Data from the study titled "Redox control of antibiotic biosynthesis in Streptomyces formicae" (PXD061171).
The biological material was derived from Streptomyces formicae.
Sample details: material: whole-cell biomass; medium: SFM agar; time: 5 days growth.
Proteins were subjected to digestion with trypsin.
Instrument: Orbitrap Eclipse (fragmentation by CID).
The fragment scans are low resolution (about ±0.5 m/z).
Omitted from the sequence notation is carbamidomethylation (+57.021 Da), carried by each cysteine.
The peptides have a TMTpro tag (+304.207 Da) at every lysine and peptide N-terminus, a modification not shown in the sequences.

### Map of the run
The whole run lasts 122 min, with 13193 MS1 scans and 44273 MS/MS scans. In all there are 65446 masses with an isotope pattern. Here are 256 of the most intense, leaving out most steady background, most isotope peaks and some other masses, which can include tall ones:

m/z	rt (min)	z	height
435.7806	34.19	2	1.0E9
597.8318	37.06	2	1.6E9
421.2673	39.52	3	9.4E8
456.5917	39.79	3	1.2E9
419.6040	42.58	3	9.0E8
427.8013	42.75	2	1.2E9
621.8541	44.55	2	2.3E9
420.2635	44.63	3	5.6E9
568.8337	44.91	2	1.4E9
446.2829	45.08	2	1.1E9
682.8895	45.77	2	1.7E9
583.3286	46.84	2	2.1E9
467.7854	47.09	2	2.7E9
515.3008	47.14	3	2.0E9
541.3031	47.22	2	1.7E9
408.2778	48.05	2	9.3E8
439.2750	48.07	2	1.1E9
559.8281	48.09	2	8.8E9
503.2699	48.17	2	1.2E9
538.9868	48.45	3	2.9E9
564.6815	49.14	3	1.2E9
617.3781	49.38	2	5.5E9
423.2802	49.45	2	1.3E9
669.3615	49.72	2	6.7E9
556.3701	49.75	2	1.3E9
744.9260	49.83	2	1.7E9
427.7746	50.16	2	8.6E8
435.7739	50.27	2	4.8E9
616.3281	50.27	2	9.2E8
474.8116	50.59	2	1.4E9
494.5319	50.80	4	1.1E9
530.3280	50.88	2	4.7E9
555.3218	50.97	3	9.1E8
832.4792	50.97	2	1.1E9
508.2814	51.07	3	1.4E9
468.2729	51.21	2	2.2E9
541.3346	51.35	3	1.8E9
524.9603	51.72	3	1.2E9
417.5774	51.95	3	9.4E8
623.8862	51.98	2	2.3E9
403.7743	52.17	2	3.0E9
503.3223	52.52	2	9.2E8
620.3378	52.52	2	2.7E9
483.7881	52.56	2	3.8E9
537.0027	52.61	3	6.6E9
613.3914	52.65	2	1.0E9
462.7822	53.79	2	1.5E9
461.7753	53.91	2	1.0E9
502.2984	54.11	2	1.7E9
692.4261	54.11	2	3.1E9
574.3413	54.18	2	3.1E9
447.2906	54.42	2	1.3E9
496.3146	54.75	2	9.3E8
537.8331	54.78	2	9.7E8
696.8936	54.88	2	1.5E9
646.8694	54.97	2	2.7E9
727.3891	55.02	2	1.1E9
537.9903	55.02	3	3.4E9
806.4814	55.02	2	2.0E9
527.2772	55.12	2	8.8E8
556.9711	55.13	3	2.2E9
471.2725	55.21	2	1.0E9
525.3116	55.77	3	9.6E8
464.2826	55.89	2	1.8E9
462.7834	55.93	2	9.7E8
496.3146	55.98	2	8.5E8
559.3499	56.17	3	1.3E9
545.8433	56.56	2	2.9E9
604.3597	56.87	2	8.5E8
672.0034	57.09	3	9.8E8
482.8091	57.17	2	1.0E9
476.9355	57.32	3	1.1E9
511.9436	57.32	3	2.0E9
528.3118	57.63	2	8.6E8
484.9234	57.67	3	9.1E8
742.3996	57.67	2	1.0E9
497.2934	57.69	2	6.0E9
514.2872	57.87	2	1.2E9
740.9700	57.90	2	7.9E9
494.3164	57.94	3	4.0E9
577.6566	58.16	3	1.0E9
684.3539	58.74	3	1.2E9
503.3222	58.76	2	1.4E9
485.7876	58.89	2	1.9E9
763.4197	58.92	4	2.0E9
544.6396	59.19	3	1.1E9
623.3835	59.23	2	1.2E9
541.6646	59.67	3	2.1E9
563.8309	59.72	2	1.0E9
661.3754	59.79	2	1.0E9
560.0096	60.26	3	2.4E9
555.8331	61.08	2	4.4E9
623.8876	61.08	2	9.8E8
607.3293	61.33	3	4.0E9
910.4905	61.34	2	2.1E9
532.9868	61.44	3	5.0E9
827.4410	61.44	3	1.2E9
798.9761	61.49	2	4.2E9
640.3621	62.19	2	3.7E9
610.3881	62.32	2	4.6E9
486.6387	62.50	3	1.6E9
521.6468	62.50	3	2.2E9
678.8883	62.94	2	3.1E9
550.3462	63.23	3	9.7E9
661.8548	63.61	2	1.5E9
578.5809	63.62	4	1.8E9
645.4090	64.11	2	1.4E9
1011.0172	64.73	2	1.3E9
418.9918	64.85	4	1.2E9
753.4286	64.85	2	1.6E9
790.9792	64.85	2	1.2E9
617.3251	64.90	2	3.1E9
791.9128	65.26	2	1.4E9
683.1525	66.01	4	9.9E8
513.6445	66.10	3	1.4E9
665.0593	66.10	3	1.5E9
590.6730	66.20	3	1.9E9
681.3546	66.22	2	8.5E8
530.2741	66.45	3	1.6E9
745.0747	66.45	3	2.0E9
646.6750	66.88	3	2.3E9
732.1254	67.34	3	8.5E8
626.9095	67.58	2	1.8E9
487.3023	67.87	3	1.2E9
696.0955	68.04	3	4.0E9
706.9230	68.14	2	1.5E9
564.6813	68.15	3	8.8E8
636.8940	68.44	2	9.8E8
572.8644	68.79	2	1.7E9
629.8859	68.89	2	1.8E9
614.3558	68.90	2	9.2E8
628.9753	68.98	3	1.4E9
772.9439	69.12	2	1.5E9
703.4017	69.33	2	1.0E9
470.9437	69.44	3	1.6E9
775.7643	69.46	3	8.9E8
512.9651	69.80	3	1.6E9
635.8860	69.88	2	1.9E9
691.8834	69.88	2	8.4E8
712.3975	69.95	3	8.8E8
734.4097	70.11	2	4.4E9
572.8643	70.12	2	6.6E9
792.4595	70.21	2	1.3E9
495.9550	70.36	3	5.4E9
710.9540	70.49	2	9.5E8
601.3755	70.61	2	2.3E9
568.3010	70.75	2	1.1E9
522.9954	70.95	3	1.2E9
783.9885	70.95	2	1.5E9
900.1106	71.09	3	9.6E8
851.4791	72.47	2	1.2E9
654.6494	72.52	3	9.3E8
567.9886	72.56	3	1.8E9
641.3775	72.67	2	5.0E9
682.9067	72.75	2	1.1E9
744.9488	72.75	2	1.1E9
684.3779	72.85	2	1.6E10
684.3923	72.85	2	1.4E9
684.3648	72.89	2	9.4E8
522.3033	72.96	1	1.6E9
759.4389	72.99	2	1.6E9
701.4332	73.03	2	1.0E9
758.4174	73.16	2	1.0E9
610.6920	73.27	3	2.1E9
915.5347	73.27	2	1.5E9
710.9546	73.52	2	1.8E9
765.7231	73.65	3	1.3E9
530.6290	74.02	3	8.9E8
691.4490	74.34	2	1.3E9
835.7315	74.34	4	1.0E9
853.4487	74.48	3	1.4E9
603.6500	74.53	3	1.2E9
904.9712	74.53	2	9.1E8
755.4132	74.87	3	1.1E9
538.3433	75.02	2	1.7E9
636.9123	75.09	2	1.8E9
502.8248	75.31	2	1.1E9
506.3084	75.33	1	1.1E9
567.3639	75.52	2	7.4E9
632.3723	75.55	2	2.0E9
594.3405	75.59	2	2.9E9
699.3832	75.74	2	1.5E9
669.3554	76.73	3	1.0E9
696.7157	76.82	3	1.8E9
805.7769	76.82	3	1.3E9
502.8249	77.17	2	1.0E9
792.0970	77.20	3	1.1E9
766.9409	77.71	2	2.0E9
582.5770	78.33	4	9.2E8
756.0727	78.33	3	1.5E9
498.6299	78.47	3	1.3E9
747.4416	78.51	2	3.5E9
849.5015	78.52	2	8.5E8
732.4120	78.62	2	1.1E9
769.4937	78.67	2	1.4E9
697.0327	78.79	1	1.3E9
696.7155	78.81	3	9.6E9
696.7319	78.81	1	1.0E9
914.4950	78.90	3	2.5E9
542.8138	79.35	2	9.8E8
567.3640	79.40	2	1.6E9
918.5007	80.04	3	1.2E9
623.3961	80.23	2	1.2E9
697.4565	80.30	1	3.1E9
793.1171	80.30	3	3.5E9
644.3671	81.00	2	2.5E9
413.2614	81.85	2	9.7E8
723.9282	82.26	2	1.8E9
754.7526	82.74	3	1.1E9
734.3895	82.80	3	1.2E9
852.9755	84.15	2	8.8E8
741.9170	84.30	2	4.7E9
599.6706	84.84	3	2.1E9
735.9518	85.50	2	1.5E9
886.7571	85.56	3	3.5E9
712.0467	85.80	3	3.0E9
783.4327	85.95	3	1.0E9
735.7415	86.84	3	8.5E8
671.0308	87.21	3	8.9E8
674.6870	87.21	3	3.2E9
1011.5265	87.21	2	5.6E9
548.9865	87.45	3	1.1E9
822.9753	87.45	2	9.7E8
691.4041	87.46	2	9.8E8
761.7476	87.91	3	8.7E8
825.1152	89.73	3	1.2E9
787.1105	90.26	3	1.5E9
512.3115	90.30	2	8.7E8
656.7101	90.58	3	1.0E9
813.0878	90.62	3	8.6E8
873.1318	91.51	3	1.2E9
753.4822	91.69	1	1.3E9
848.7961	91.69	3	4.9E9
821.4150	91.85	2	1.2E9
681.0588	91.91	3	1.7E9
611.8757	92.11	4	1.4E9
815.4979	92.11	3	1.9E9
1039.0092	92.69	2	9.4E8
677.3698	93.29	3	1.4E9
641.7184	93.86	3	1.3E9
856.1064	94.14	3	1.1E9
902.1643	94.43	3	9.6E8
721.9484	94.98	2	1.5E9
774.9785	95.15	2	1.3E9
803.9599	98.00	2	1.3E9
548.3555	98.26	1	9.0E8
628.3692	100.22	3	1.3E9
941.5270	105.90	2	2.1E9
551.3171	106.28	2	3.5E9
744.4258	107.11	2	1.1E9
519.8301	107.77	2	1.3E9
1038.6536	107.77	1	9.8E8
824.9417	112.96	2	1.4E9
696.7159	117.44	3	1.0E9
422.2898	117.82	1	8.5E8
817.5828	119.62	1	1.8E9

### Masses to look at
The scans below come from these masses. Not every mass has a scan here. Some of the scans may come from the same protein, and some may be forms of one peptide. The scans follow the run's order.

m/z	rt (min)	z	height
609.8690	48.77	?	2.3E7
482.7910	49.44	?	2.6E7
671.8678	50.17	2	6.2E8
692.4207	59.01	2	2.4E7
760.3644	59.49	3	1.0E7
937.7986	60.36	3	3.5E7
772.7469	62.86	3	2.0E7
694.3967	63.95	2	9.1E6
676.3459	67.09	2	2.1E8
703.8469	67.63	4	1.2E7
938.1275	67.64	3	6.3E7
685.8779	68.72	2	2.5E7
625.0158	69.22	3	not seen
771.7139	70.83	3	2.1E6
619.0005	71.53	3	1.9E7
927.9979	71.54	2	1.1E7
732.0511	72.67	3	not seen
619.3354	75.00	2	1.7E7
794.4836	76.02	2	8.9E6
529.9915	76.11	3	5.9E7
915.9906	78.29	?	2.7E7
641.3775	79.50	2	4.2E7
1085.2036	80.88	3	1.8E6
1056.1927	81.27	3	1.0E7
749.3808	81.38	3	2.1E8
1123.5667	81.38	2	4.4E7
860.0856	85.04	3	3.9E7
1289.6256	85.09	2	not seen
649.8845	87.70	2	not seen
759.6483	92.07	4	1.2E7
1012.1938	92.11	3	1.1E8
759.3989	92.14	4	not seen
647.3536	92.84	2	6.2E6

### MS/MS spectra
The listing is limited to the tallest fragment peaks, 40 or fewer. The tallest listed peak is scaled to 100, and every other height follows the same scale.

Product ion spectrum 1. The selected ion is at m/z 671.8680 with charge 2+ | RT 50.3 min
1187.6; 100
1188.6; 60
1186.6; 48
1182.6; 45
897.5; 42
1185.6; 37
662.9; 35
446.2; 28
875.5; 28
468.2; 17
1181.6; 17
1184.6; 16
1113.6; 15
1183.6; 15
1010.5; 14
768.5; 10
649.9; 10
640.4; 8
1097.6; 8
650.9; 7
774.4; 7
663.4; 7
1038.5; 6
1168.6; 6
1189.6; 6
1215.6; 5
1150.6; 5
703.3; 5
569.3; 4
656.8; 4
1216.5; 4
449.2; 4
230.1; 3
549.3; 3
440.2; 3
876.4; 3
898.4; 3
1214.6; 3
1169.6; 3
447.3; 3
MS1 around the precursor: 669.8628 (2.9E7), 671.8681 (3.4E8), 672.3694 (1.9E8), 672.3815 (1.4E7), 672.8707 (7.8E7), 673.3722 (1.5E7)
Peptide: YTAQEISAR (moderate, 65%); YTAQELSAR (very weak, 35%)
The I/L forms fit the peaks equally well.
Fragment assignments, assuming the first: [(446.2, "y4"), (703.3, "y6"), (774.4, "y7"), (875.5, "y8"), (468.2, "b1"), (569.3, "b2"), (640.4, "b3"), (768.5, "b4"), (897.5, "b5"), (1010.5, "b6"), (1097.6, "b7"), (1168.6, "b8"), (1150.6, "b8-H2O"), (440.2, "a1"), (662.9, "p-H2O 2+"), (447.3, "y4 13C"), (876.4, "y8 13C"), (898.4, "b5 13C"), (1169.6, "b8 13C")]

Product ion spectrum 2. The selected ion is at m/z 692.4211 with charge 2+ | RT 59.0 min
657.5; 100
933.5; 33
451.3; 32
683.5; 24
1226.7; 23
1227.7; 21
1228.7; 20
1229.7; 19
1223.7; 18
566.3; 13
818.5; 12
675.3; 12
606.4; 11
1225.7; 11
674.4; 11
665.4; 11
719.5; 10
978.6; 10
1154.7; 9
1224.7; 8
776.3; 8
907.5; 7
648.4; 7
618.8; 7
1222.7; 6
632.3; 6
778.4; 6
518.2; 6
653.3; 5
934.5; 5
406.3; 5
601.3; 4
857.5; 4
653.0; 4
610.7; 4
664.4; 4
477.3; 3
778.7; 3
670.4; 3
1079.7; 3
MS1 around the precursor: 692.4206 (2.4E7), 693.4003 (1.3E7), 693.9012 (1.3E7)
Peptide: TAELVDK (very strong, 99%)
Fragment assignments: [(451.3, "y1"), (566.3, "y2"), (665.4, "y3"), (778.4, "y4"), (907.5, "y5"), (978.6, "y6"), (406.3, "b1"), (477.3, "b2"), (606.4, "b3"), (719.5, "b4"), (818.5, "b5"), (933.5, "b6"), (648.4, "y3-NH3"), (683.5, "p-H2O 2+"), (934.5, "b6 13C")]

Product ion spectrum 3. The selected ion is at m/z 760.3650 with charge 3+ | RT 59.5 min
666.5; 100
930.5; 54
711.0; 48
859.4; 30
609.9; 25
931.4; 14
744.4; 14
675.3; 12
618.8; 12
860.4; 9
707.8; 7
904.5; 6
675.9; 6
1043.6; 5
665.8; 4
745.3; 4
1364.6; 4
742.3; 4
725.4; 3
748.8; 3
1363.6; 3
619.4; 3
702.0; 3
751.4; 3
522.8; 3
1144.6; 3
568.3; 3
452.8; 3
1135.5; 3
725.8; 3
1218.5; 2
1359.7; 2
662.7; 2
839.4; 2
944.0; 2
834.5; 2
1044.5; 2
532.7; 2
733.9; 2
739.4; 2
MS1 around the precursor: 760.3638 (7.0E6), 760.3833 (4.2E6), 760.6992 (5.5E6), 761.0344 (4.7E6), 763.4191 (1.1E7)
Peptide: NWGNGACATIADPNSAAER (strong, 90%)
Fragment assignments: [(744.4, "y7"), (859.4, "y8"), (930.5, "y9"), (1043.6, "y10"), (1144.6, "y11"), (904.5, "b6"), (1135.5, "b8"), (618.8, "b9 2+"), (675.3, "b10 2+"), (711.0, "b11 2+"), (1218.5, "b9-H2O"), (609.9, "b9-H2O 2+"), (666.5, "b10-H2O 2+"), (702.0, "b11-H2O 2+"), (944.0, "b16-H2O 2+"), (745.3, "y7 13C"), (860.4, "y8 13C"), (931.4, "y9 13C"), (1044.5, "y10 13C")]

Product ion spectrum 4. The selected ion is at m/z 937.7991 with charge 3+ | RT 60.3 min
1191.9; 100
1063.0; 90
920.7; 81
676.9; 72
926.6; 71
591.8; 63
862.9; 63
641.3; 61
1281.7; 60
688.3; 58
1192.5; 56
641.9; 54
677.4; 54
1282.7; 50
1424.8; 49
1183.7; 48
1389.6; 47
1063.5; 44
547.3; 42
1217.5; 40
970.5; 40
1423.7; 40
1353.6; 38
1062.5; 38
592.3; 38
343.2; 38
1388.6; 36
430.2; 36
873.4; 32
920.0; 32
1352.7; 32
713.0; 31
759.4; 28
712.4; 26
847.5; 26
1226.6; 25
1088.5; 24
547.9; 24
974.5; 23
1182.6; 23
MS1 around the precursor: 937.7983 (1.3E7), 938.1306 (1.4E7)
Peptide: SIADGVTYAVAAGNENTNAGNSSPAR (very strong, 99%)
Fragment assignments: [(343.2, "y3"), (430.2, "y4"), (688.3, "y7"), (759.4, "y8"), (873.4, "y9"), (974.5, "y10"), (1088.5, "y11"), (1217.5, "y12"), (1388.6, "y14"), (847.5, "b6"), (1182.6, "b9"), (1281.7, "b10"), (1352.7, "b11"), (1423.7, "b12"), (712.4, "b12 2+"), (862.9, "b15 2+"), (970.5, "b17 2+"), (1062.5, "b19 2+"), (1191.9, "b22 2+"), (1226.6, "b23-H2O 2+ or b23-NH3 2+"), (1282.7, "b10 13C")]

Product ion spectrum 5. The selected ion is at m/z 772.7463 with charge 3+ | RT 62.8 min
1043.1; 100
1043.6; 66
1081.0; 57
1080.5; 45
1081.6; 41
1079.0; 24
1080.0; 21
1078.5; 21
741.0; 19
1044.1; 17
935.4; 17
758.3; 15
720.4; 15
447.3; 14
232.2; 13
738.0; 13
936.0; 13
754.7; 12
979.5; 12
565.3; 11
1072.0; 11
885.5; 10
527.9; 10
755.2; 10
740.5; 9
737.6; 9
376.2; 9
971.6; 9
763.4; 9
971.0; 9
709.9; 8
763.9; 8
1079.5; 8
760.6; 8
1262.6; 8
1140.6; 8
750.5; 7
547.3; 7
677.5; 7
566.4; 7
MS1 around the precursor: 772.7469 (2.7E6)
Peptide: AAPPGAERPTLQFETVDGR (strong, 90%)
Fragment assignments: [(232.2, "y2"), (547.3, "y5"), (1262.6, "y11"), (709.9, "y12 2+"), (935.4, "y17 2+"), (971.0, "y18 2+"), (376.2, "b1"), (447.3, "b2"), (527.9, "b8 2+"), (885.5, "b14 2+"), (1043.1, "b17 2+"), (1072.0, "b18 2+")]

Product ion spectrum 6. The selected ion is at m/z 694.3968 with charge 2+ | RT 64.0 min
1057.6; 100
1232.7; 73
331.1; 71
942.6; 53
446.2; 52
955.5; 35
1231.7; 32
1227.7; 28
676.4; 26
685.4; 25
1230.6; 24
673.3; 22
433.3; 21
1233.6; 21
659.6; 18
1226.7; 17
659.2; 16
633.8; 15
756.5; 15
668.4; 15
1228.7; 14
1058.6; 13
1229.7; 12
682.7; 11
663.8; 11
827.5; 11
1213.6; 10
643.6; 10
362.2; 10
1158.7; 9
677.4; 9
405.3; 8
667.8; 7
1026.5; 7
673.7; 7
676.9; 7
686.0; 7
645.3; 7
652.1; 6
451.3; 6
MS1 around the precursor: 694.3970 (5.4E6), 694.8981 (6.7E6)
Peptide: GAPLLADDGVR (very strong, 99%)
Fragment assignments: [(331.1, "y3"), (446.2, "y4"), (955.5, "y9"), (1026.5, "y10"), (362.2, "b1"), (433.3, "b2"), (643.6, "b4"), (756.5, "b5"), (827.5, "b6"), (942.6, "b7"), (1057.6, "b8"), (1213.6, "b10"), (405.3, "a2"), (685.4, "p-H2O 2+"), (1058.6, "b8 13C")]

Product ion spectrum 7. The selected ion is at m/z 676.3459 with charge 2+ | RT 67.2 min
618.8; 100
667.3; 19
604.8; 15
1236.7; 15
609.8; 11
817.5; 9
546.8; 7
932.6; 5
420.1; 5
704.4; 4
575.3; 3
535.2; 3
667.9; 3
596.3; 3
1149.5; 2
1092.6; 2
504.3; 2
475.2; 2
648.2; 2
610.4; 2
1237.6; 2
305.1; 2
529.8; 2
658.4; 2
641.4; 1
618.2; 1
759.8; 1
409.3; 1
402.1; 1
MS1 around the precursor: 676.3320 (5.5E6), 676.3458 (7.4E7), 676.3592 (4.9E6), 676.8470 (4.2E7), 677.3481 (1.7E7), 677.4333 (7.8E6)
Peptide: AQSLLDCGSP (very strong, 99%)
Fragment assignments: [(420.1, "y4"), (535.2, "y5"), (648.2, "y6"), (504.3, "b2"), (704.4, "b4"), (817.5, "b5"), (932.6, "b6"), (1092.6, "b7"), (1149.5, "b8"), (1236.7, "b9"), (667.3, "p-H2O 2+"), (1237.6, "b9 13C")]

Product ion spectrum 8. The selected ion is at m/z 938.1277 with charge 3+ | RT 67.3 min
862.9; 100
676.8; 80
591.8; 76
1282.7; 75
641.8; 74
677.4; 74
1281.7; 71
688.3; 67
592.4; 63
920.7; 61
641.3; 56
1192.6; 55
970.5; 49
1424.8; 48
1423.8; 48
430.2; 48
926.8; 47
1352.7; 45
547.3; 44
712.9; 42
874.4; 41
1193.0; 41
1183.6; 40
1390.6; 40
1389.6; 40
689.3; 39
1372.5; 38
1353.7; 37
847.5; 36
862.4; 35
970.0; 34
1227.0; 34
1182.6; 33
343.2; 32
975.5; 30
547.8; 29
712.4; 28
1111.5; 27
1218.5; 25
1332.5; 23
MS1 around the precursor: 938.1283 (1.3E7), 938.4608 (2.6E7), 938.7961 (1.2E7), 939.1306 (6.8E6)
Relative to scan 4, this peptide measures about 0.99 Da heavier. Shared peaks include that scan's b11, b12, b12 2+, b15 2+, b17 2+, y3, y4 and y7.
Peptide: SIADGVTYAVAAGNENTN[+0.9840]AGNSSPAR (weak, 50%); SIADGVTYAVAAGNENTNAGN[+0.9840]SSPAR (weak, 40%)
Same sequence; the site is what is uncertain.
Fragment assignments, assuming the first: [(343.2, "y3"), (430.2, "y4"), (688.3, "y7"), (874.4, "y9"), (975.5, "y10"), (1218.5, "y12"), (1332.5, "y13"), (1389.6, "y14"), (847.5, "b6"), (1111.5, "b8"), (1182.6, "b9"), (1281.7, "b10"), (1352.7, "b11"), (1423.8, "b12"), (712.4, "b12 2+"), (862.9, "b15 2+"), (970.5, "b17 2+"), (1192.6, "b22 2+"), (689.3, "y7 13C"), (1353.7, "b11 13C"), (1390.6, "y14 13C"), (1424.8, "b12 13C")]

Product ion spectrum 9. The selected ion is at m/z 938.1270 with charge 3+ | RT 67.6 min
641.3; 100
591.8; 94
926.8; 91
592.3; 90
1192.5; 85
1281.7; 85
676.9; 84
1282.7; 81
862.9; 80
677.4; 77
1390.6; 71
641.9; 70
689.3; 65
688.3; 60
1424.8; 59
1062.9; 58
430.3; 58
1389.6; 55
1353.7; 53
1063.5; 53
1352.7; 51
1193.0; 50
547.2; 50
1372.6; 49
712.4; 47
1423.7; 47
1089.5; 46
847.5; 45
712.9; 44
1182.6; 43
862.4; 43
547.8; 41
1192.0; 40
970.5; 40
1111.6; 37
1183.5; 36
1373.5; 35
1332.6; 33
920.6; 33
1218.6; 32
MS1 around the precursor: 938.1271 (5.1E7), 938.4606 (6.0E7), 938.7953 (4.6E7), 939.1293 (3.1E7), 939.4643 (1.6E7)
Against scan 4, this peptide measures about 0.98 Da heavier. The peaks in common include scan 4's b10, b11, b12, b15 2+, b17 2+, b19 2+, y4 and y7.
Peptide: SIADGVTYAVAAGNEN[+0.9840]TNAGNSSPAR (weak, 55%); SIADGVTYAVAAGNENTN[+0.9840]AGNSSPAR (very weak, 25%); SIADGVTYAVAAGNENTNAGN[+0.9840]SSPAR (very weak, 5%)
Same sequence; the site is what is uncertain.
Fragment assignments, assuming the first: [(430.3, "y4"), (688.3, "y7"), (1089.5, "y11"), (1218.6, "y12"), (1332.6, "y13"), (1389.6, "y14"), (847.5, "b6"), (1111.6, "b8"), (1182.6, "b9"), (1281.7, "b10"), (1352.7, "b11"), (1423.7, "b12"), (862.9, "b15 2+"), (970.5, "b17 2+"), (1062.9, "b19 2+"), (1192.5, "b22 2+"), (1183.5, "b9 13C"), (1282.7, "b10 13C"), (1353.7, "b11 13C")]

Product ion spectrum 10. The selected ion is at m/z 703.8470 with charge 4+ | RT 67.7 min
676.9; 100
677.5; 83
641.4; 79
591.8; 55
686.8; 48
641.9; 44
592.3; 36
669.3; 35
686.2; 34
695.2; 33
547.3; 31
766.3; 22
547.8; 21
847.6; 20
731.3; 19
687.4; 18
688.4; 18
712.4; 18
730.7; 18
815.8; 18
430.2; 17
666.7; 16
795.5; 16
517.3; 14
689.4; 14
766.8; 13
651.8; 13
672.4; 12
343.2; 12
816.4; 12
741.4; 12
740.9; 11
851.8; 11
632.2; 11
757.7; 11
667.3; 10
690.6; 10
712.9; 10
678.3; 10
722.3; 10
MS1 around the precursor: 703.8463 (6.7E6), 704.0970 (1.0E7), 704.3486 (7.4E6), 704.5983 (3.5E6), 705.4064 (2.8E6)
Peptide: SIADGVTYAVAAGNENTNAGN[+0.9840]SSPAR (weak, 45%); SIADGVTYAVAAGNEN[+0.9840]TNAGNSSPAR (very weak, 15%); SIADGVTYAVAAGN[+0.9840]ENTNAGNSSPAR (very weak, 10%); SIADGVTYAVAAGNENTN[+0.9840]AGNSSPAR (very weak, 10%)
Same sequence; the site is what is uncertain.
Fragment assignments, assuming the first: [(343.2, "y3"), (430.2, "y4"), (517.3, "y5"), (632.2, "y6"), (666.7, "y13 2+"), (695.2, "y14 2+"), (730.7, "y15 2+"), (766.3, "y16 2+"), (815.8, "y17 2+"), (851.8, "y18 2+"), (847.6, "b6"), (740.9, "b13 2+"), (672.4, "y7-NH3")]

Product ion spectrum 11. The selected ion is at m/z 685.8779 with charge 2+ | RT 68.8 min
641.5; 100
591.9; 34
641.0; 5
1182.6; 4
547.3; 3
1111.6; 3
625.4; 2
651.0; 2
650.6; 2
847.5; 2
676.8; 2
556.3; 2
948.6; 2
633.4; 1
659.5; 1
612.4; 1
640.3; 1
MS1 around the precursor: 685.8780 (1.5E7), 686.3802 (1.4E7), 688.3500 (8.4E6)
Peptide: SIADGVTYAVA (strong, 90%)
Fragment assignments: [(847.5, "b6"), (948.6, "b7"), (1111.6, "b8"), (1182.6, "b9")]

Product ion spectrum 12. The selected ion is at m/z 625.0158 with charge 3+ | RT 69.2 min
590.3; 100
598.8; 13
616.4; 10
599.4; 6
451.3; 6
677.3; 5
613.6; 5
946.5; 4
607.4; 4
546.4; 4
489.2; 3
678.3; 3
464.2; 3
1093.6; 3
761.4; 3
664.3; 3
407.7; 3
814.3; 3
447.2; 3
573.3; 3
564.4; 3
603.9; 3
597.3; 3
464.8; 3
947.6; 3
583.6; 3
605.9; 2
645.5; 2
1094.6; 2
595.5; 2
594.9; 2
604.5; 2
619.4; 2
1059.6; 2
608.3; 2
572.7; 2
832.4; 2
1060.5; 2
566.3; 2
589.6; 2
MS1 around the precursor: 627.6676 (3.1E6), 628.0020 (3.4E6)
Peptide: VLQVSDIHMVSGQR (strong, 90%)
Fragment assignments: [(447.2, "y4"), (546.4, "y5"), (677.3, "y6"), (814.3, "y7"), (407.7, "y7 2+"), (464.2, "y8 2+"), (645.5, "b3"), (946.5, "b6"), (1059.6, "b7"), (598.8, "b8 2+"), (664.3, "b9 2+"), (590.3, "b8-H2O 2+ or b8-NH3 2+"), (947.6, "b6 13C")]

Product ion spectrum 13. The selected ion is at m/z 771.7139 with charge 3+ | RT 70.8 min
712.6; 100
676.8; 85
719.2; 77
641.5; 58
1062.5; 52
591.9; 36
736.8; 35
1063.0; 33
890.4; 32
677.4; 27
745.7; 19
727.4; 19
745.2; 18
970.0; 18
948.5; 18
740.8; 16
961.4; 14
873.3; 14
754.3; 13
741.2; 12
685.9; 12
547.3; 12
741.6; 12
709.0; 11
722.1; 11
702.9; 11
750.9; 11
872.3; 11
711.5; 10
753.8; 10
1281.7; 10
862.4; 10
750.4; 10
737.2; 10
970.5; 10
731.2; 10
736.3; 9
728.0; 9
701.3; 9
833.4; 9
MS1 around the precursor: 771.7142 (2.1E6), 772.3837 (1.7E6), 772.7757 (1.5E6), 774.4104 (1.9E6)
Relative to scan 4, the neutral mass is about 498.26 Da lighter. The peaks in common include scan 4's b10, b12 2+, b15 2+ and b19 2+. Moved by the same mass: scan 4's y12 to 719.2 (y7 here), y14 to 890.4 (y9 here).
Peptide: SIADGVTYAVAAGNENTNAGN (strong, 90%)
Fragment assignments: [(719.2, "y7"), (833.4, "y8"), (890.4, "y9"), (961.4, "y10"), (948.5, "b7"), (591.9, "b9 2+"), (1281.7, "b10"), (641.5, "b10 2+"), (676.8, "b11 2+"), (712.6, "b12 2+"), (740.8, "b13 2+"), (862.4, "b15 2+"), (970.0, "b17 2+"), (1062.5, "b19 2+"), (701.3, "y7-H2O"), (872.3, "y9-H2O"), (873.3, "y9-NH3")]

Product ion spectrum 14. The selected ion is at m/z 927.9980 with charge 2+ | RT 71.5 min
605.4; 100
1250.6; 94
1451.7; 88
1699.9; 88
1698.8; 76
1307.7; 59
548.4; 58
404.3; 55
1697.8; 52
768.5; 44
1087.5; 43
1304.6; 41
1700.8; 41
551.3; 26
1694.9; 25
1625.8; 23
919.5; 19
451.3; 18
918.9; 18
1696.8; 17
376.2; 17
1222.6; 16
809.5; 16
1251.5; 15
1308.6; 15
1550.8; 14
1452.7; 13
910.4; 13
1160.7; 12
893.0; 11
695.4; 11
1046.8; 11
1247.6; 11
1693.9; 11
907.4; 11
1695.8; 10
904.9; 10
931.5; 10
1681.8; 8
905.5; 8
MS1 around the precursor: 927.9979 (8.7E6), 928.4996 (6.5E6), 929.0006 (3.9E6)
Peptide: VFGSNDYYGPK (very strong, 99%)
Fragment assignments: [(451.3, "y1"), (548.4, "y2"), (605.4, "y3"), (768.5, "y4"), (931.5, "y5"), (1160.7, "y7"), (1247.6, "y8"), (1304.6, "y9"), (1451.7, "y10"), (404.3, "b1"), (551.3, "b2"), (695.4, "b4"), (809.5, "b5"), (1087.5, "b7"), (1250.6, "b8"), (1307.7, "b9"), (907.4, "b6-NH3"), (376.2, "a1"), (1222.6, "a8"), (918.9, "p-H2O 2+"), (1251.5, "b8 13C"), (1308.6, "b9 13C"), (1452.7, "y10 13C")]

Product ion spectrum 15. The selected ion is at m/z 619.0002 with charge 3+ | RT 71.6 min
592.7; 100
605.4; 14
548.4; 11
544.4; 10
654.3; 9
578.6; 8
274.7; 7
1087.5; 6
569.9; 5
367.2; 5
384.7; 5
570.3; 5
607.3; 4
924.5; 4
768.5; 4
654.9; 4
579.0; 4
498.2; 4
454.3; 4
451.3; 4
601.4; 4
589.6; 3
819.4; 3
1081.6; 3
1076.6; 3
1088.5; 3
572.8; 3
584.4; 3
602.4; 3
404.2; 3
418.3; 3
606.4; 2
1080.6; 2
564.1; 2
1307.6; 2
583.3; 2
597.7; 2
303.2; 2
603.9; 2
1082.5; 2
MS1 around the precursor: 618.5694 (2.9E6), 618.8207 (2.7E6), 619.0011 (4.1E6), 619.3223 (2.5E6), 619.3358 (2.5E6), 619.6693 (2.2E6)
Same neutral mass as scan 14, in a different charge state and at about the same time. Shared peaks include that scan's b1, b7, b9, y1, y2, y3 and y4.
Peptide: VFGSNDYYGPK (very strong, 99%)
Fragment assignments: [(451.3, "y1"), (548.4, "y2"), (274.7, "y2 2+"), (605.4, "y3"), (303.2, "y3 2+"), (768.5, "y4"), (404.2, "b1"), (924.5, "b6"), (1087.5, "b7"), (544.4, "b7 2+"), (1307.6, "b9"), (654.3, "b9 2+"), (606.4, "y3 13C"), (1088.5, "b7 13C")]

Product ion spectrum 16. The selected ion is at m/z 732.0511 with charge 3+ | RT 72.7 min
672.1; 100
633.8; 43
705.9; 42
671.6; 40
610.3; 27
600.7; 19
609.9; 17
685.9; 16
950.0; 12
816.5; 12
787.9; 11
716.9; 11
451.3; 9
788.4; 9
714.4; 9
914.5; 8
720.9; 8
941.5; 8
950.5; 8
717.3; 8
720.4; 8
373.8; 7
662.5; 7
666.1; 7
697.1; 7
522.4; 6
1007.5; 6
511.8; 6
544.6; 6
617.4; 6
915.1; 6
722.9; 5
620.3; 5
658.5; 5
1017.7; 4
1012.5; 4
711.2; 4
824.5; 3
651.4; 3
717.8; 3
Peptide: LRGDLYPNHGFGPVANY (very strong, 99%)
Fragment assignments: [(620.3, "y6"), (824.5, "y8"), (373.8, "b4 2+"), (511.8, "b6 2+"), (617.4, "b8 2+"), (685.9, "b9 2+"), (714.4, "b10 2+"), (787.9, "b11 2+"), (816.5, "b12 2+"), (914.5, "b14 2+"), (610.3, "b14 3+"), (950.0, "b15 2+"), (633.8, "b15 3+"), (672.1, "b16 3+")]

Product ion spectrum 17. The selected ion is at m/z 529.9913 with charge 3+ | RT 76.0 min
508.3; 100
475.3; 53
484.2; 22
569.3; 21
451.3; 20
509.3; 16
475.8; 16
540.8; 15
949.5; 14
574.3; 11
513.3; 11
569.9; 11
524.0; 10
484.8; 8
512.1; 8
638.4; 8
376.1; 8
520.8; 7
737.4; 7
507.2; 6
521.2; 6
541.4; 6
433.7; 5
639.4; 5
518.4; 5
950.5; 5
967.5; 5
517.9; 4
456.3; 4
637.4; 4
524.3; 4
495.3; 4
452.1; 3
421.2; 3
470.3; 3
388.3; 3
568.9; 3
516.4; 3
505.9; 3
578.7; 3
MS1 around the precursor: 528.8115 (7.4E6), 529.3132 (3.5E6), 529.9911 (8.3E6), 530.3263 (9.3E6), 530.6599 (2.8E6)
Peptide: GIVYETIGK (weak, 50%); GIVYETLGK (weak, 50%)
The I/L forms fit the peaks equally well.
Fragment assignments, assuming the first: [(451.3, "y1"), (508.3, "y2"), (475.3, "b2"), (574.3, "b3"), (737.4, "b4"), (433.7, "b5 2+"), (967.5, "b6"), (484.2, "b6 2+"), (540.8, "b7 2+"), (569.3, "b8 2+"), (949.5, "b6-H2O"), (524.0, "p-H2O 3+"), (452.1, "y1 13C"), (509.3, "y2 13C"), (950.5, "b6-H2O 13C")]

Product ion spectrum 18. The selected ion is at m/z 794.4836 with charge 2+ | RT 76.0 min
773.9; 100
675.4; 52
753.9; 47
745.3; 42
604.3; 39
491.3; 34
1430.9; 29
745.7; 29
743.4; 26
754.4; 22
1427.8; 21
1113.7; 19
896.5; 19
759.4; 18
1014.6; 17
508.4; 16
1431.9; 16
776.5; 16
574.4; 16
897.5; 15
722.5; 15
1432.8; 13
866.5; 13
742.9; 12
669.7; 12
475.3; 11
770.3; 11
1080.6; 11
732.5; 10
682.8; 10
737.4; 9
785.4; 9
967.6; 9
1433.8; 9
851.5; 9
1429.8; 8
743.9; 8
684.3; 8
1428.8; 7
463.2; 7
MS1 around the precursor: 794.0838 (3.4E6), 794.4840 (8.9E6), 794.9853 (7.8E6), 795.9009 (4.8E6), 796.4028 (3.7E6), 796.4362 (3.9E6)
Peptide: GIVYETIGK (weak, 50%); GIVYETLGK (weak, 50%)
The I/L forms fit the peaks equally well.
Fragment assignments, assuming the first: [(508.4, "y2"), (722.5, "y4"), (851.5, "y5"), (1014.6, "y6"), (1113.7, "y7"), (475.3, "b2"), (574.4, "b3"), (737.4, "b4"), (866.5, "b5"), (967.6, "b6"), (1080.6, "b7"), (491.3, "y2-NH3"), (785.4, "p-H2O 2+")]

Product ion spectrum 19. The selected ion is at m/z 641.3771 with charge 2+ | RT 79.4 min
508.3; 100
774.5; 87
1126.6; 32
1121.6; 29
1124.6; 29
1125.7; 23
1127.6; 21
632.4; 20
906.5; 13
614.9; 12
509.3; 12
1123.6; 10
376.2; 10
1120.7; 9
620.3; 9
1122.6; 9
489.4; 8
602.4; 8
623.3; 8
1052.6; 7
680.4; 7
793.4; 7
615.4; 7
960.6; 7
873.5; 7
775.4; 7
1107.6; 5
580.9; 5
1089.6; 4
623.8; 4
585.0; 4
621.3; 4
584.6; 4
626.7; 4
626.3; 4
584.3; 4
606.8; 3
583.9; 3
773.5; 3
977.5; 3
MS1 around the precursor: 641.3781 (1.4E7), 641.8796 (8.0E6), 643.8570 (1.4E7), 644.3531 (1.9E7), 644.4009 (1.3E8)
Peptide: ALLGDVSFR (very strong, 99%)
Fragment assignments: [(508.3, "y4"), (623.3, "y5"), (680.4, "y6"), (793.4, "y7"), (906.5, "y8"), (376.2, "b1"), (489.4, "b2"), (602.4, "b3"), (774.5, "b5"), (873.5, "b6"), (960.6, "b7"), (1107.6, "b8"), (584.3, "b3-H2O"), (1089.6, "b8-H2O"), (632.4, "p-H2O 2+"), (509.3, "y4 13C")]

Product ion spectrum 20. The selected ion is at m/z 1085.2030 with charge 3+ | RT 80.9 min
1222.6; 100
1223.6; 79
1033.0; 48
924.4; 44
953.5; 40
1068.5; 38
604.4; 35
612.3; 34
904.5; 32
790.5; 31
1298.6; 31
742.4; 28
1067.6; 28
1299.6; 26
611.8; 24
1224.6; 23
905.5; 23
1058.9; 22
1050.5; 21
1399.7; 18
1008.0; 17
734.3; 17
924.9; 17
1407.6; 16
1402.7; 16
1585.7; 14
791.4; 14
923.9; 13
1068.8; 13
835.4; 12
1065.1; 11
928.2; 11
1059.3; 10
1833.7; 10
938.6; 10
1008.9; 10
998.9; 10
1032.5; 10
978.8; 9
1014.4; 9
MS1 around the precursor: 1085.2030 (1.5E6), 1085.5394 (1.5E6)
Peptide: SSTSTESNTVTWNFGQPGYYGAYK (strong, 90%)
Fragment assignments: [(742.4, "y4"), (905.5, "y5"), (1068.5, "y6"), (1222.6, "y8"), (611.8, "y8 2+"), (1407.6, "y10"), (835.4, "y12 2+"), (928.2, "y13 2+"), (978.8, "y14 2+"), (1298.6, "b10"), (1399.7, "b11"), (1585.7, "b12"), (924.4, "b14 2+"), (1065.1, "b17 2+"), (1050.5, "y6-H2O"), (1223.6, "y8 13C"), (1299.6, "b10 13C")]

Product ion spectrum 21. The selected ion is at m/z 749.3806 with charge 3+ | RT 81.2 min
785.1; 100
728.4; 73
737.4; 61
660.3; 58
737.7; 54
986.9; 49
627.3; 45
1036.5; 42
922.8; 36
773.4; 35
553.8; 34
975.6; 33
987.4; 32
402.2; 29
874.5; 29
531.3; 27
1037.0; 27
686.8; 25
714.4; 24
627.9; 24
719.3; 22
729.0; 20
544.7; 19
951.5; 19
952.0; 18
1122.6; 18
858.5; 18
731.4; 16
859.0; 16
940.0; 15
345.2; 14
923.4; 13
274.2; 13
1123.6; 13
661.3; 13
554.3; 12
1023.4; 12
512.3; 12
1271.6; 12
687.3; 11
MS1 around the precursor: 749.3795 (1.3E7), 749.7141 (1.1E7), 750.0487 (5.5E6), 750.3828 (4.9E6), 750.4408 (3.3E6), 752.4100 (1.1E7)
Peptide: GPDGGSFTTFTTLEEGAVR (very strong, 99%)
Fragment assignments: [(274.2, "y2"), (345.2, "y3"), (402.2, "y4"), (531.3, "y5"), (660.3, "y6"), (773.4, "y7"), (874.5, "y8"), (975.6, "y9"), (1122.6, "y10"), (1023.4, "b8"), (512.3, "b8 2+"), (1271.6, "b10"), (686.8, "b11 2+"), (737.4, "b12 2+"), (858.5, "b14 2+"), (922.8, "b15 2+"), (951.5, "b16 2+"), (986.9, "b17 2+"), (1036.5, "b18 2+"), (553.8, "b9-H2O 2+"), (627.3, "b10-H2O 2+"), (728.4, "b12-H2O 2+"), (785.1, "b13-H2O 2+"), (661.3, "y6 13C"), (1123.6, "y10 13C")]

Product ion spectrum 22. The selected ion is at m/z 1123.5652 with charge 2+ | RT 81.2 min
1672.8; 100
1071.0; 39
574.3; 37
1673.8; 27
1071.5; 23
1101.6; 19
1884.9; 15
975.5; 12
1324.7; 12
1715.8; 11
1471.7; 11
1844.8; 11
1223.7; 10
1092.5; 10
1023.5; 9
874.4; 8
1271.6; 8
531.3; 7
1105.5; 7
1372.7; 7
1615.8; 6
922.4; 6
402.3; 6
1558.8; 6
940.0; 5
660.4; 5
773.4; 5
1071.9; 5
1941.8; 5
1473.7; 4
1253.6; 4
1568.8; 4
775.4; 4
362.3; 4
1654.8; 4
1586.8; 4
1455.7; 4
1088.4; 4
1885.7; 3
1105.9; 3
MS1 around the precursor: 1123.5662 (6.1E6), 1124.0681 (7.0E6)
Same neutral mass as scan 21, in a different charge state and at about the same time. Recurring here: scan 21's b8, b10, y4, y5, y7, y8 and y9.
Peptide: GPDGGSFTTFTTLEEGAVR (very strong, 99%)
Fragment assignments: [(402.3, "y4"), (531.3, "y5"), (773.4, "y7"), (874.4, "y8"), (975.5, "y9"), (1223.7, "y11"), (1324.7, "y12"), (1471.7, "y13"), (1615.8, "y15"), (1672.8, "y16"), (1884.9, "y18"), (362.3, "b1"), (574.3, "b3"), (775.4, "b6"), (922.4, "b7"), (1023.5, "b8"), (1271.6, "b10"), (1372.7, "b11"), (1473.7, "b12"), (1586.8, "b13"), (1715.8, "b14"), (1844.8, "b15"), (1105.5, "y10-NH3"), (1654.8, "y16-H2O"), (1253.6, "b10-H2O"), (1455.7, "b12-H2O"), (1568.8, "b13-H2O"), (1673.8, "y16 13C"), (1885.7, "y18 13C")]

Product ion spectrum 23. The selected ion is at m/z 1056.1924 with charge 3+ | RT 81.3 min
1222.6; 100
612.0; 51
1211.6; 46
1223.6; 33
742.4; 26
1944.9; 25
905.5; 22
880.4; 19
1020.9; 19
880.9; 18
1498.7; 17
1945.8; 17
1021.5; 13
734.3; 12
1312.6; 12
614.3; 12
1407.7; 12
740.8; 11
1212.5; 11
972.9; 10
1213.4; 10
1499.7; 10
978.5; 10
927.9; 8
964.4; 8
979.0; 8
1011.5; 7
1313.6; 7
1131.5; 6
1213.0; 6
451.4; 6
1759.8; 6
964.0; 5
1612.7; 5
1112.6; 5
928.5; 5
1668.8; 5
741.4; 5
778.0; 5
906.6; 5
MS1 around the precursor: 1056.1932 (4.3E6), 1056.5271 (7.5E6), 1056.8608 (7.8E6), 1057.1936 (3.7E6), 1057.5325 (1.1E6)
Against scan 20, this peptide measures about 87.03 Da lighter. Recurring here: that scan's y4, y5, y8, y8 2+, y10, y13 2+ and y14 2+. Moved by the same mass, divided by the ion's charge: scan 20's b10 to 1211.6 (b9 here), b11 to 1312.6 (b10 here), b12 to 1498.7 (b11 here), b14 2+ to 880.4 (b13 2+ here), b17 2+ to 1021.5 (b16 2+ here).
Peptide: STSTESNTVTWNFGQPGYYGAYK (very strong, 99%)
Fragment assignments: [(451.4, "y1"), (614.3, "y2"), (742.4, "y4"), (905.5, "y5"), (1222.6, "y8"), (612.0, "y8 2+"), (1407.7, "y10"), (778.0, "y11 2+"), (1668.8, "y12"), (927.9, "y13 2+"), (978.5, "y14 2+"), (1011.5, "b7"), (1112.6, "b8"), (1211.6, "b9"), (1312.6, "b10"), (1498.7, "b11"), (1612.7, "b12"), (1759.8, "b13"), (880.4, "b13 2+"), (1944.9, "b15"), (972.9, "b15 2+"), (1021.5, "b16 2+"), (1131.5, "b18 2+"), (1213.0, "b19 2+"), (740.8, "b11-H2O 2+"), (964.0, "b15-H2O 2+"), (906.6, "y5 13C"), (1212.5, "b9 13C"), (1223.6, "y8 13C"), (1313.6, "b10 13C"), (1499.7, "b11 13C"), (1945.8, "b15 13C")]

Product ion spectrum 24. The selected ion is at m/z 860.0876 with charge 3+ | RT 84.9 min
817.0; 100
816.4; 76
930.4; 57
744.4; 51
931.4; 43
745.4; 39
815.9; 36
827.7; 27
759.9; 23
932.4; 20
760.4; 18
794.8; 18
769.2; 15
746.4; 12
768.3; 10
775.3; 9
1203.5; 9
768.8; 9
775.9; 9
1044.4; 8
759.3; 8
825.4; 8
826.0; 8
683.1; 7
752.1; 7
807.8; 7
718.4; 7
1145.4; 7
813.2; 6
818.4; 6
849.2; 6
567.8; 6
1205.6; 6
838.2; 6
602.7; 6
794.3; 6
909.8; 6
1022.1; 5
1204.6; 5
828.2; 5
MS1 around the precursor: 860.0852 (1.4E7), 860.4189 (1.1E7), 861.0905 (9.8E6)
Relative to scan 3, this peptide measures about 299.17 Da heavier. The peaks in common include scan 3's y7 and y9. Moved by the same mass, divided by the ion's charge: scan 3's b6 to 1203.5 (b8 here), b9 2+ to 768.3 (b11 2+ here).
Peptide: LWNWGNGACATIADPNSAAER (weak, 60%)
Fragment assignments: [(744.4, "y7"), (930.4, "y9"), (838.2, "y17 2+"), (718.4, "b3"), (1203.5, "b8"), (768.3, "b11 2+"), (759.3, "b11-H2O 2+"), (815.9, "b12-H2O 2+"), (931.4, "y9 13C"), (1204.6, "b8 13C")]

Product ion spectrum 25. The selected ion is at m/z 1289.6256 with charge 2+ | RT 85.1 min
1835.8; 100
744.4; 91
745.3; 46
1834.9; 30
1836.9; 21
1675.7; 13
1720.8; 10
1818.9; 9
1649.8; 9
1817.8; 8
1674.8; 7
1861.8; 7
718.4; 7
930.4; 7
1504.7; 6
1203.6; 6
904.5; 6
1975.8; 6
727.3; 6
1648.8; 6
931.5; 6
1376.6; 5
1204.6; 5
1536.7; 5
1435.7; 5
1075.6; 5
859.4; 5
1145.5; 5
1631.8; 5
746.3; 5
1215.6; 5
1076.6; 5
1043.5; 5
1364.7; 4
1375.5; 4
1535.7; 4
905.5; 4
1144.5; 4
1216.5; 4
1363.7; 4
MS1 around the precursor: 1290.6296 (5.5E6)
Compared with scan 3, this peptide measures about 299.16 Da heavier. Shared peaks include that scan's y7, y8, y9, y10 and y11. Moved by the same mass: scan 3's b6 to 1203.6 (b8 here).
Peptide: LWNWGNGACATIADPNSAAER (very strong, 99%)
Fragment assignments: [(744.4, "y7"), (859.4, "y8"), (930.4, "y9"), (1043.5, "y10"), (1144.5, "y11"), (1215.6, "y12"), (1375.5, "y13"), (1674.8, "y17"), (718.4, "b3"), (904.5, "b4"), (1075.6, "b6"), (1203.6, "b8"), (1363.7, "b9"), (1535.7, "b11"), (1648.8, "b12"), (1834.9, "b14"), (727.3, "y7-NH3"), (1631.8, "b12-NH3"), (1817.8, "b14-NH3"), (745.3, "y7 13C"), (905.5, "b4 13C"), (1204.6, "b8 13C"), (1216.5, "y12 13C"), (1818.9, "b14-NH3 13C")]

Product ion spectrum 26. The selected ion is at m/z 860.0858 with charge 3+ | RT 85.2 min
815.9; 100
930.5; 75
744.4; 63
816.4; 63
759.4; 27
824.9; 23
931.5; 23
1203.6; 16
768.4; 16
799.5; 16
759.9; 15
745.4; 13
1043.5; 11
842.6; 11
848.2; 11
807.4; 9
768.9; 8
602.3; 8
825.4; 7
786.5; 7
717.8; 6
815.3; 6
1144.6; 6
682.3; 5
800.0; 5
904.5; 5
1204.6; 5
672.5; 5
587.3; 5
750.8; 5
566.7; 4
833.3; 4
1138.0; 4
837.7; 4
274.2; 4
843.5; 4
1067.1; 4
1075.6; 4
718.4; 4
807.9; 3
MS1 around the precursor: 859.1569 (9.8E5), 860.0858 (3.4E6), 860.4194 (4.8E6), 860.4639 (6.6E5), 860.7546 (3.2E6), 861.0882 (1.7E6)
The same neutral mass as scan 25, in a different charge state and at about the same time. Recurring here: scan 25's b3, b4, b6, b8, y7, y9, y10 and y11.
Peptide: LWNWGNGACATIADPNSAAER (strong, 90%)
Fragment assignments: [(744.4, "y7"), (930.5, "y9"), (1043.5, "y10"), (1144.6, "y11"), (718.4, "b3"), (904.5, "b4"), (1075.6, "b6"), (1203.6, "b8"), (717.8, "b10 2+"), (768.4, "b11 2+"), (824.9, "b12 2+"), (1067.1, "b17 2+"), (1138.0, "b19 2+"), (759.4, "b11-H2O 2+"), (815.9, "b12-H2O 2+"), (745.4, "y7 13C"), (931.5, "y9 13C"), (1204.6, "b8 13C")]

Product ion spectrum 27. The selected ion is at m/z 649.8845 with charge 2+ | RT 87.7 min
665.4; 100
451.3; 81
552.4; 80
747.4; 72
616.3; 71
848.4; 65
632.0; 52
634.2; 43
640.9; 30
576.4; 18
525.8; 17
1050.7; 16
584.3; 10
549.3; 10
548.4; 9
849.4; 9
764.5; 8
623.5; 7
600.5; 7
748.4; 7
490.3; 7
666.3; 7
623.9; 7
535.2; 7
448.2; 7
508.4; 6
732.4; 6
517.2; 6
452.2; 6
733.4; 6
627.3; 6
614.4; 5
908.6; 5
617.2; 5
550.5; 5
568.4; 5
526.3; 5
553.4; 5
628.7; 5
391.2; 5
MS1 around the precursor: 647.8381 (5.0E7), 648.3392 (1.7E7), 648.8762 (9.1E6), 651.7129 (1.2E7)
Peptide: no peptide assigned

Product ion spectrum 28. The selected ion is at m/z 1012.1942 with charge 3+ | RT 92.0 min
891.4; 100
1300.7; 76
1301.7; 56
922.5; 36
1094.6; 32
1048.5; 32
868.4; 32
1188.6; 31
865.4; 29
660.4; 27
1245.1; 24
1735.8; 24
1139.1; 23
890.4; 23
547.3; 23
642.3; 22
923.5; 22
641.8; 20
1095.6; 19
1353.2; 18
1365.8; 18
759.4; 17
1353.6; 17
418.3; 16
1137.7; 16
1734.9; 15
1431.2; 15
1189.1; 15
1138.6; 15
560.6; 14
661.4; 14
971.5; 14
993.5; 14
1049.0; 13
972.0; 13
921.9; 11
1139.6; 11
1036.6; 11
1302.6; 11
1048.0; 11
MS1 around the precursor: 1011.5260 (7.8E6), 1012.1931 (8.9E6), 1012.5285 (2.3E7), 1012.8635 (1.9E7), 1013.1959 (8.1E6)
Peptide: LPLSGTYTYPDSAGGGVTAYVIDTGVR (strong, 90%)
Fragment assignments: [(547.3, "y5"), (660.4, "y6"), (759.4, "y7"), (922.5, "y8"), (993.5, "y9"), (1094.6, "y10"), (1734.9, "y18"), (418.3, "b1"), (1036.6, "b7"), (1137.7, "b8"), (1300.7, "b9"), (921.9, "b16 2+"), (971.5, "b17 2+"), (1188.6, "b21 2+"), (1245.1, "b22 2+"), (1353.2, "b24 2+"), (1431.2, "b26 2+"), (642.3, "y6-H2O"), (1048.5, "b19-H2O 2+"), (661.4, "y6 13C"), (923.5, "y8 13C"), (1095.6, "y10 13C"), (1301.7, "b9 13C")]

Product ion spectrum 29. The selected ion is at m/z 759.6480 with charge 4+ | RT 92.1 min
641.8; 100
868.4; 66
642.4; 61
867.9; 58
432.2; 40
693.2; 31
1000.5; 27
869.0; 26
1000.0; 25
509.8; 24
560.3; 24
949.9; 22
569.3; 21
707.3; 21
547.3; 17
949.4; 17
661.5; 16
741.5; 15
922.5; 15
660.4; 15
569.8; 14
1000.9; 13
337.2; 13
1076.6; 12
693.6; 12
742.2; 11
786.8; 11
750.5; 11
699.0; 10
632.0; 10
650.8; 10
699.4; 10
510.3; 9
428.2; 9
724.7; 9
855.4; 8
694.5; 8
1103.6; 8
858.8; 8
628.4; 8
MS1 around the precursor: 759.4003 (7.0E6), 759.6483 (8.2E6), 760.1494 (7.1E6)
Peptide: LPLSGTYTYPDSAGGGVTAYVIDTGVR with an M+1 precursor (strong, 90%)
Fragment assignments: [(432.2, "y4"), (547.3, "y5"), (660.4, "y6"), (922.5, "y8"), (867.9, "y18 2+"), (949.9, "y19 2+"), (1000.5, "y20 2+"), (628.4, "b3"), (741.5, "y7-H2O"), (1076.6, "y10-H2O"), (855.4, "b6-H2O or b14-H2O 2+")]

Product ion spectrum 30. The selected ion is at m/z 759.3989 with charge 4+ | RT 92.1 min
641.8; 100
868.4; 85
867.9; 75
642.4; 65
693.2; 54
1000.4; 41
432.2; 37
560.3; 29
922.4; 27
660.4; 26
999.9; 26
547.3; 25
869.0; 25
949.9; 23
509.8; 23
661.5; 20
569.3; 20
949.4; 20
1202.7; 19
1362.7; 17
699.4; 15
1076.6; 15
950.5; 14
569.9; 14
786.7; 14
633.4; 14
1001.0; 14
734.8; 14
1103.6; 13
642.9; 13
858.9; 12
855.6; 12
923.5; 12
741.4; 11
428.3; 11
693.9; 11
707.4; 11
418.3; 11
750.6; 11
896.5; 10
The same neutral mass as scan 28, in a different charge state and at about the same time. The peaks in common include scan 28's b1, y5, y6 and y8.
Peptide: LPLSGTYTYPDSAGGGVTAYVIDTGVR (strong, 90%)
Fragment assignments: [(432.2, "y4"), (547.3, "y5"), (660.4, "y6"), (922.4, "y8"), (868.4, "y18 2+"), (949.9, "y19 2+"), (1000.4, "y20 2+"), (418.3, "b1"), (642.4, "y6-H2O"), (741.4, "y7-H2O"), (1076.6, "y10-H2O"), (858.9, "y18-H2O 2+"), (855.6, "b6-H2O or b14-H2O 2+"), (923.5, "y8 13C")]

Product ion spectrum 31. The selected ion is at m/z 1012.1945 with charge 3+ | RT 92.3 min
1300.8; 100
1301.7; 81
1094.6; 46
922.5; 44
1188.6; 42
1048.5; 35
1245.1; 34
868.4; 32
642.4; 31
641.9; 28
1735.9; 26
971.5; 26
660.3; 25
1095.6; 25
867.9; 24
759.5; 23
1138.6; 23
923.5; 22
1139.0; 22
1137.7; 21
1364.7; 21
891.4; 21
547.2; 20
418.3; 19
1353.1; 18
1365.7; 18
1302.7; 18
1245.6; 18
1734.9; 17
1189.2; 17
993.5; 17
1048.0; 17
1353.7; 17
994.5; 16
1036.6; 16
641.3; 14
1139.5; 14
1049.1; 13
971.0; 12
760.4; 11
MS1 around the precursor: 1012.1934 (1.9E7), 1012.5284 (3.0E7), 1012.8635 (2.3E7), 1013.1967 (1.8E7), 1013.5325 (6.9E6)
Same precursor as scan 28 and at about the same time. Recurring here: scan 28's b24 2+, y5, y6, y7, y8, y9, y10 and y18.
Peptide: LPLSGTYTYPDSAGGGVTAYVIDTGVR (strong, 90%)
Fragment assignments: [(547.2, "y5"), (660.3, "y6"), (759.5, "y7"), (922.5, "y8"), (993.5, "y9"), (1094.6, "y10"), (1364.7, "y14"), (1734.9, "y18"), (868.4, "y18 2+"), (418.3, "b1"), (1036.6, "b7"), (1137.7, "b8"), (1300.8, "b9"), (971.0, "b17 2+"), (1138.6, "b20 2+"), (1188.6, "b21 2+"), (1245.1, "b22 2+"), (1353.1, "b24 2+"), (1048.5, "b19-H2O 2+"), (760.4, "y7 13C"), (923.5, "y8 13C"), (1095.6, "y10 13C"), (1301.7, "b9 13C"), (1365.7, "y14 13C")]

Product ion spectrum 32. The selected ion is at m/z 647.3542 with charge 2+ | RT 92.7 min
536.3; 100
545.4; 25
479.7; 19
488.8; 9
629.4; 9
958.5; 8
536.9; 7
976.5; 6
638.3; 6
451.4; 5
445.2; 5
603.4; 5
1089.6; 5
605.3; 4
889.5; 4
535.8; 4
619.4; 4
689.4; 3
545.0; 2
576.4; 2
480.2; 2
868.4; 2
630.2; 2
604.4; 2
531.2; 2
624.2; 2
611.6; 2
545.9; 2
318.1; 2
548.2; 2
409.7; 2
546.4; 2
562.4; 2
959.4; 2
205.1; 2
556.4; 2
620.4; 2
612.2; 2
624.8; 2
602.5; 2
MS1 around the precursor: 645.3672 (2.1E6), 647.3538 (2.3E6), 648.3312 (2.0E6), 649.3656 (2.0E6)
Peptide: DGVIEASLW (strong, 90%)
Fragment assignments: [(205.1, "y1"), (605.3, "y5"), (576.4, "b3"), (689.4, "b4"), (889.5, "b6"), (976.5, "b7"), (1089.6, "b8"), (958.5, "b7-H2O"), (638.3, "p-H2O 2+"), (959.4, "b7-H2O 13C")]

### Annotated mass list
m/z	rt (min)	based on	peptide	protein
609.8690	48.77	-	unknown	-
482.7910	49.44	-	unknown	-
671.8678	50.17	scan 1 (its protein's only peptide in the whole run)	YTAQEISAR (I or L uncertain)	dnaK (rests on one peptide)
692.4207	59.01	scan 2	TAELVDK	hisE
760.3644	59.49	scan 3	NWGNGACATIADPNSAAER	Secreted protein (A0A291QM91)
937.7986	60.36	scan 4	SIADGVTYAVAAGNENTNAGNSSPAR	Alkaline serine exoprotease A (A0A291Q560)
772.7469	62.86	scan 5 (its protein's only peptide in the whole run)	AAPPGAERPTLQFETVDGR	DUF3592 domain-containing protein (A0A291Q630) (rests on one peptide)
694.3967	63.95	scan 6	GAPLLADDGVR	Secreted protein (A0A291QM91)
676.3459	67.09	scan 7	AQSLLDCGSP	Secreted protein (A0A291QM91)
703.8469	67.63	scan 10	SIADGVTYAVAAGNENTNAGN[+0.9840]SSPAR (site uncertain)	Alkaline serine exoprotease A (A0A291Q560)
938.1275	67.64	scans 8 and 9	SIADGVTYAVAAGNEN[+0.9840]TNAGNSSPAR (site uncertain)	Alkaline serine exoprotease A (A0A291Q560)
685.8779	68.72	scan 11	SIADGVTYAVA	Alkaline serine exoprotease A (A0A291Q560)
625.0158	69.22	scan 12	VLQVSDIHMVSGQR	Metallophosphoesterase (A0ABY3WG78)
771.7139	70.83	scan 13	SIADGVTYAVAAGNENTNAGN	Alkaline serine exoprotease A (A0A291Q560)
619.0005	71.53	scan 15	VFGSNDYYGPK	Metallophosphoesterase (A0ABY3WG78)
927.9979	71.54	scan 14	VFGSNDYYGPK	Metallophosphoesterase (A0ABY3WG78)
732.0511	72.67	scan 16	LRGDLYPNHGFGPVANY	Glycosyl hydrolase family 109 protein (A0A291Q1E4)
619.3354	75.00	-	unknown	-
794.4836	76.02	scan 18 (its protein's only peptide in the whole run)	GIVYETIGK (I or L uncertain)	atpB (rests on one peptide)
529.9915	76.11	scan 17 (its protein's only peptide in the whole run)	GIVYETIGK (I or L uncertain)	atpB (rests on one peptide)
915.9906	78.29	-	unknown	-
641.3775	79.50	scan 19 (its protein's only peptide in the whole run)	ALLGDVSFR	Methionine ABC transporter ATP-binding protein (A0A291QK41) (rests on one peptide)
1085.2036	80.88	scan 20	SSTSTESNTVTWNFGQPGYYGAYK	Secreted protein (A0A291QM91)
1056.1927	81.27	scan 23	STSTESNTVTWNFGQPGYYGAYK	Secreted protein (A0A291QM91)
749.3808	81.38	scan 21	GPDGGSFTTFTTLEEGAVR	Secreted protein (A0A291QM91)
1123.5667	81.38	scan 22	GPDGGSFTTFTTLEEGAVR	Secreted protein (A0A291QM91)
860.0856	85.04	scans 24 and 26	LWNWGNGACATIADPNSAAER	Secreted protein (A0A291QM91)
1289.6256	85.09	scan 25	LWNWGNGACATIADPNSAAER	Secreted protein (A0A291QM91)
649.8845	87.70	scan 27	unknown	-
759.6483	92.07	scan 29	LPLSGTYTYPDSAGGGVTAYVIDTGVR with an M+1 precursor	Alkaline serine exoprotease A (A0A291Q560)
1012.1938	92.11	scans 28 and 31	LPLSGTYTYPDSAGGGVTAYVIDTGVR	Alkaline serine exoprotease A (A0A291Q560)
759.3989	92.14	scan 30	LPLSGTYTYPDSAGGGVTAYVIDTGVR	Alkaline serine exoprotease A (A0A291Q560)
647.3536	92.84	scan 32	DGVIEASLW	Secreted protein (A0A291QM91)

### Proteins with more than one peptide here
- Scans 3, 6, 7, 20, 21, 22, 23, 25, 26 and 32: 8 peptides of Secreted protein (KY5_7565, A0A291QM91). These scans cover residues 134-157, 188-206, 220-229, 296-306 and 329-356 of its 425 residues. Scan 24 may belong here too.
- Scans 4, 8, 9, 10, 11, 13, 28, 29, 30 and 31: 4 peptides of Alkaline serine exoprotease A (KY5_1576, A0A291Q560). These scans cover residues 142-168 and 273-298 of its 405 residues.
- Scans 12, 14 and 15: 2 peptides of Metallophosphoesterase (J4032_02120, A0ABY3WG78). These scans cover residues 56-69 and 117-127 of its 315 residues.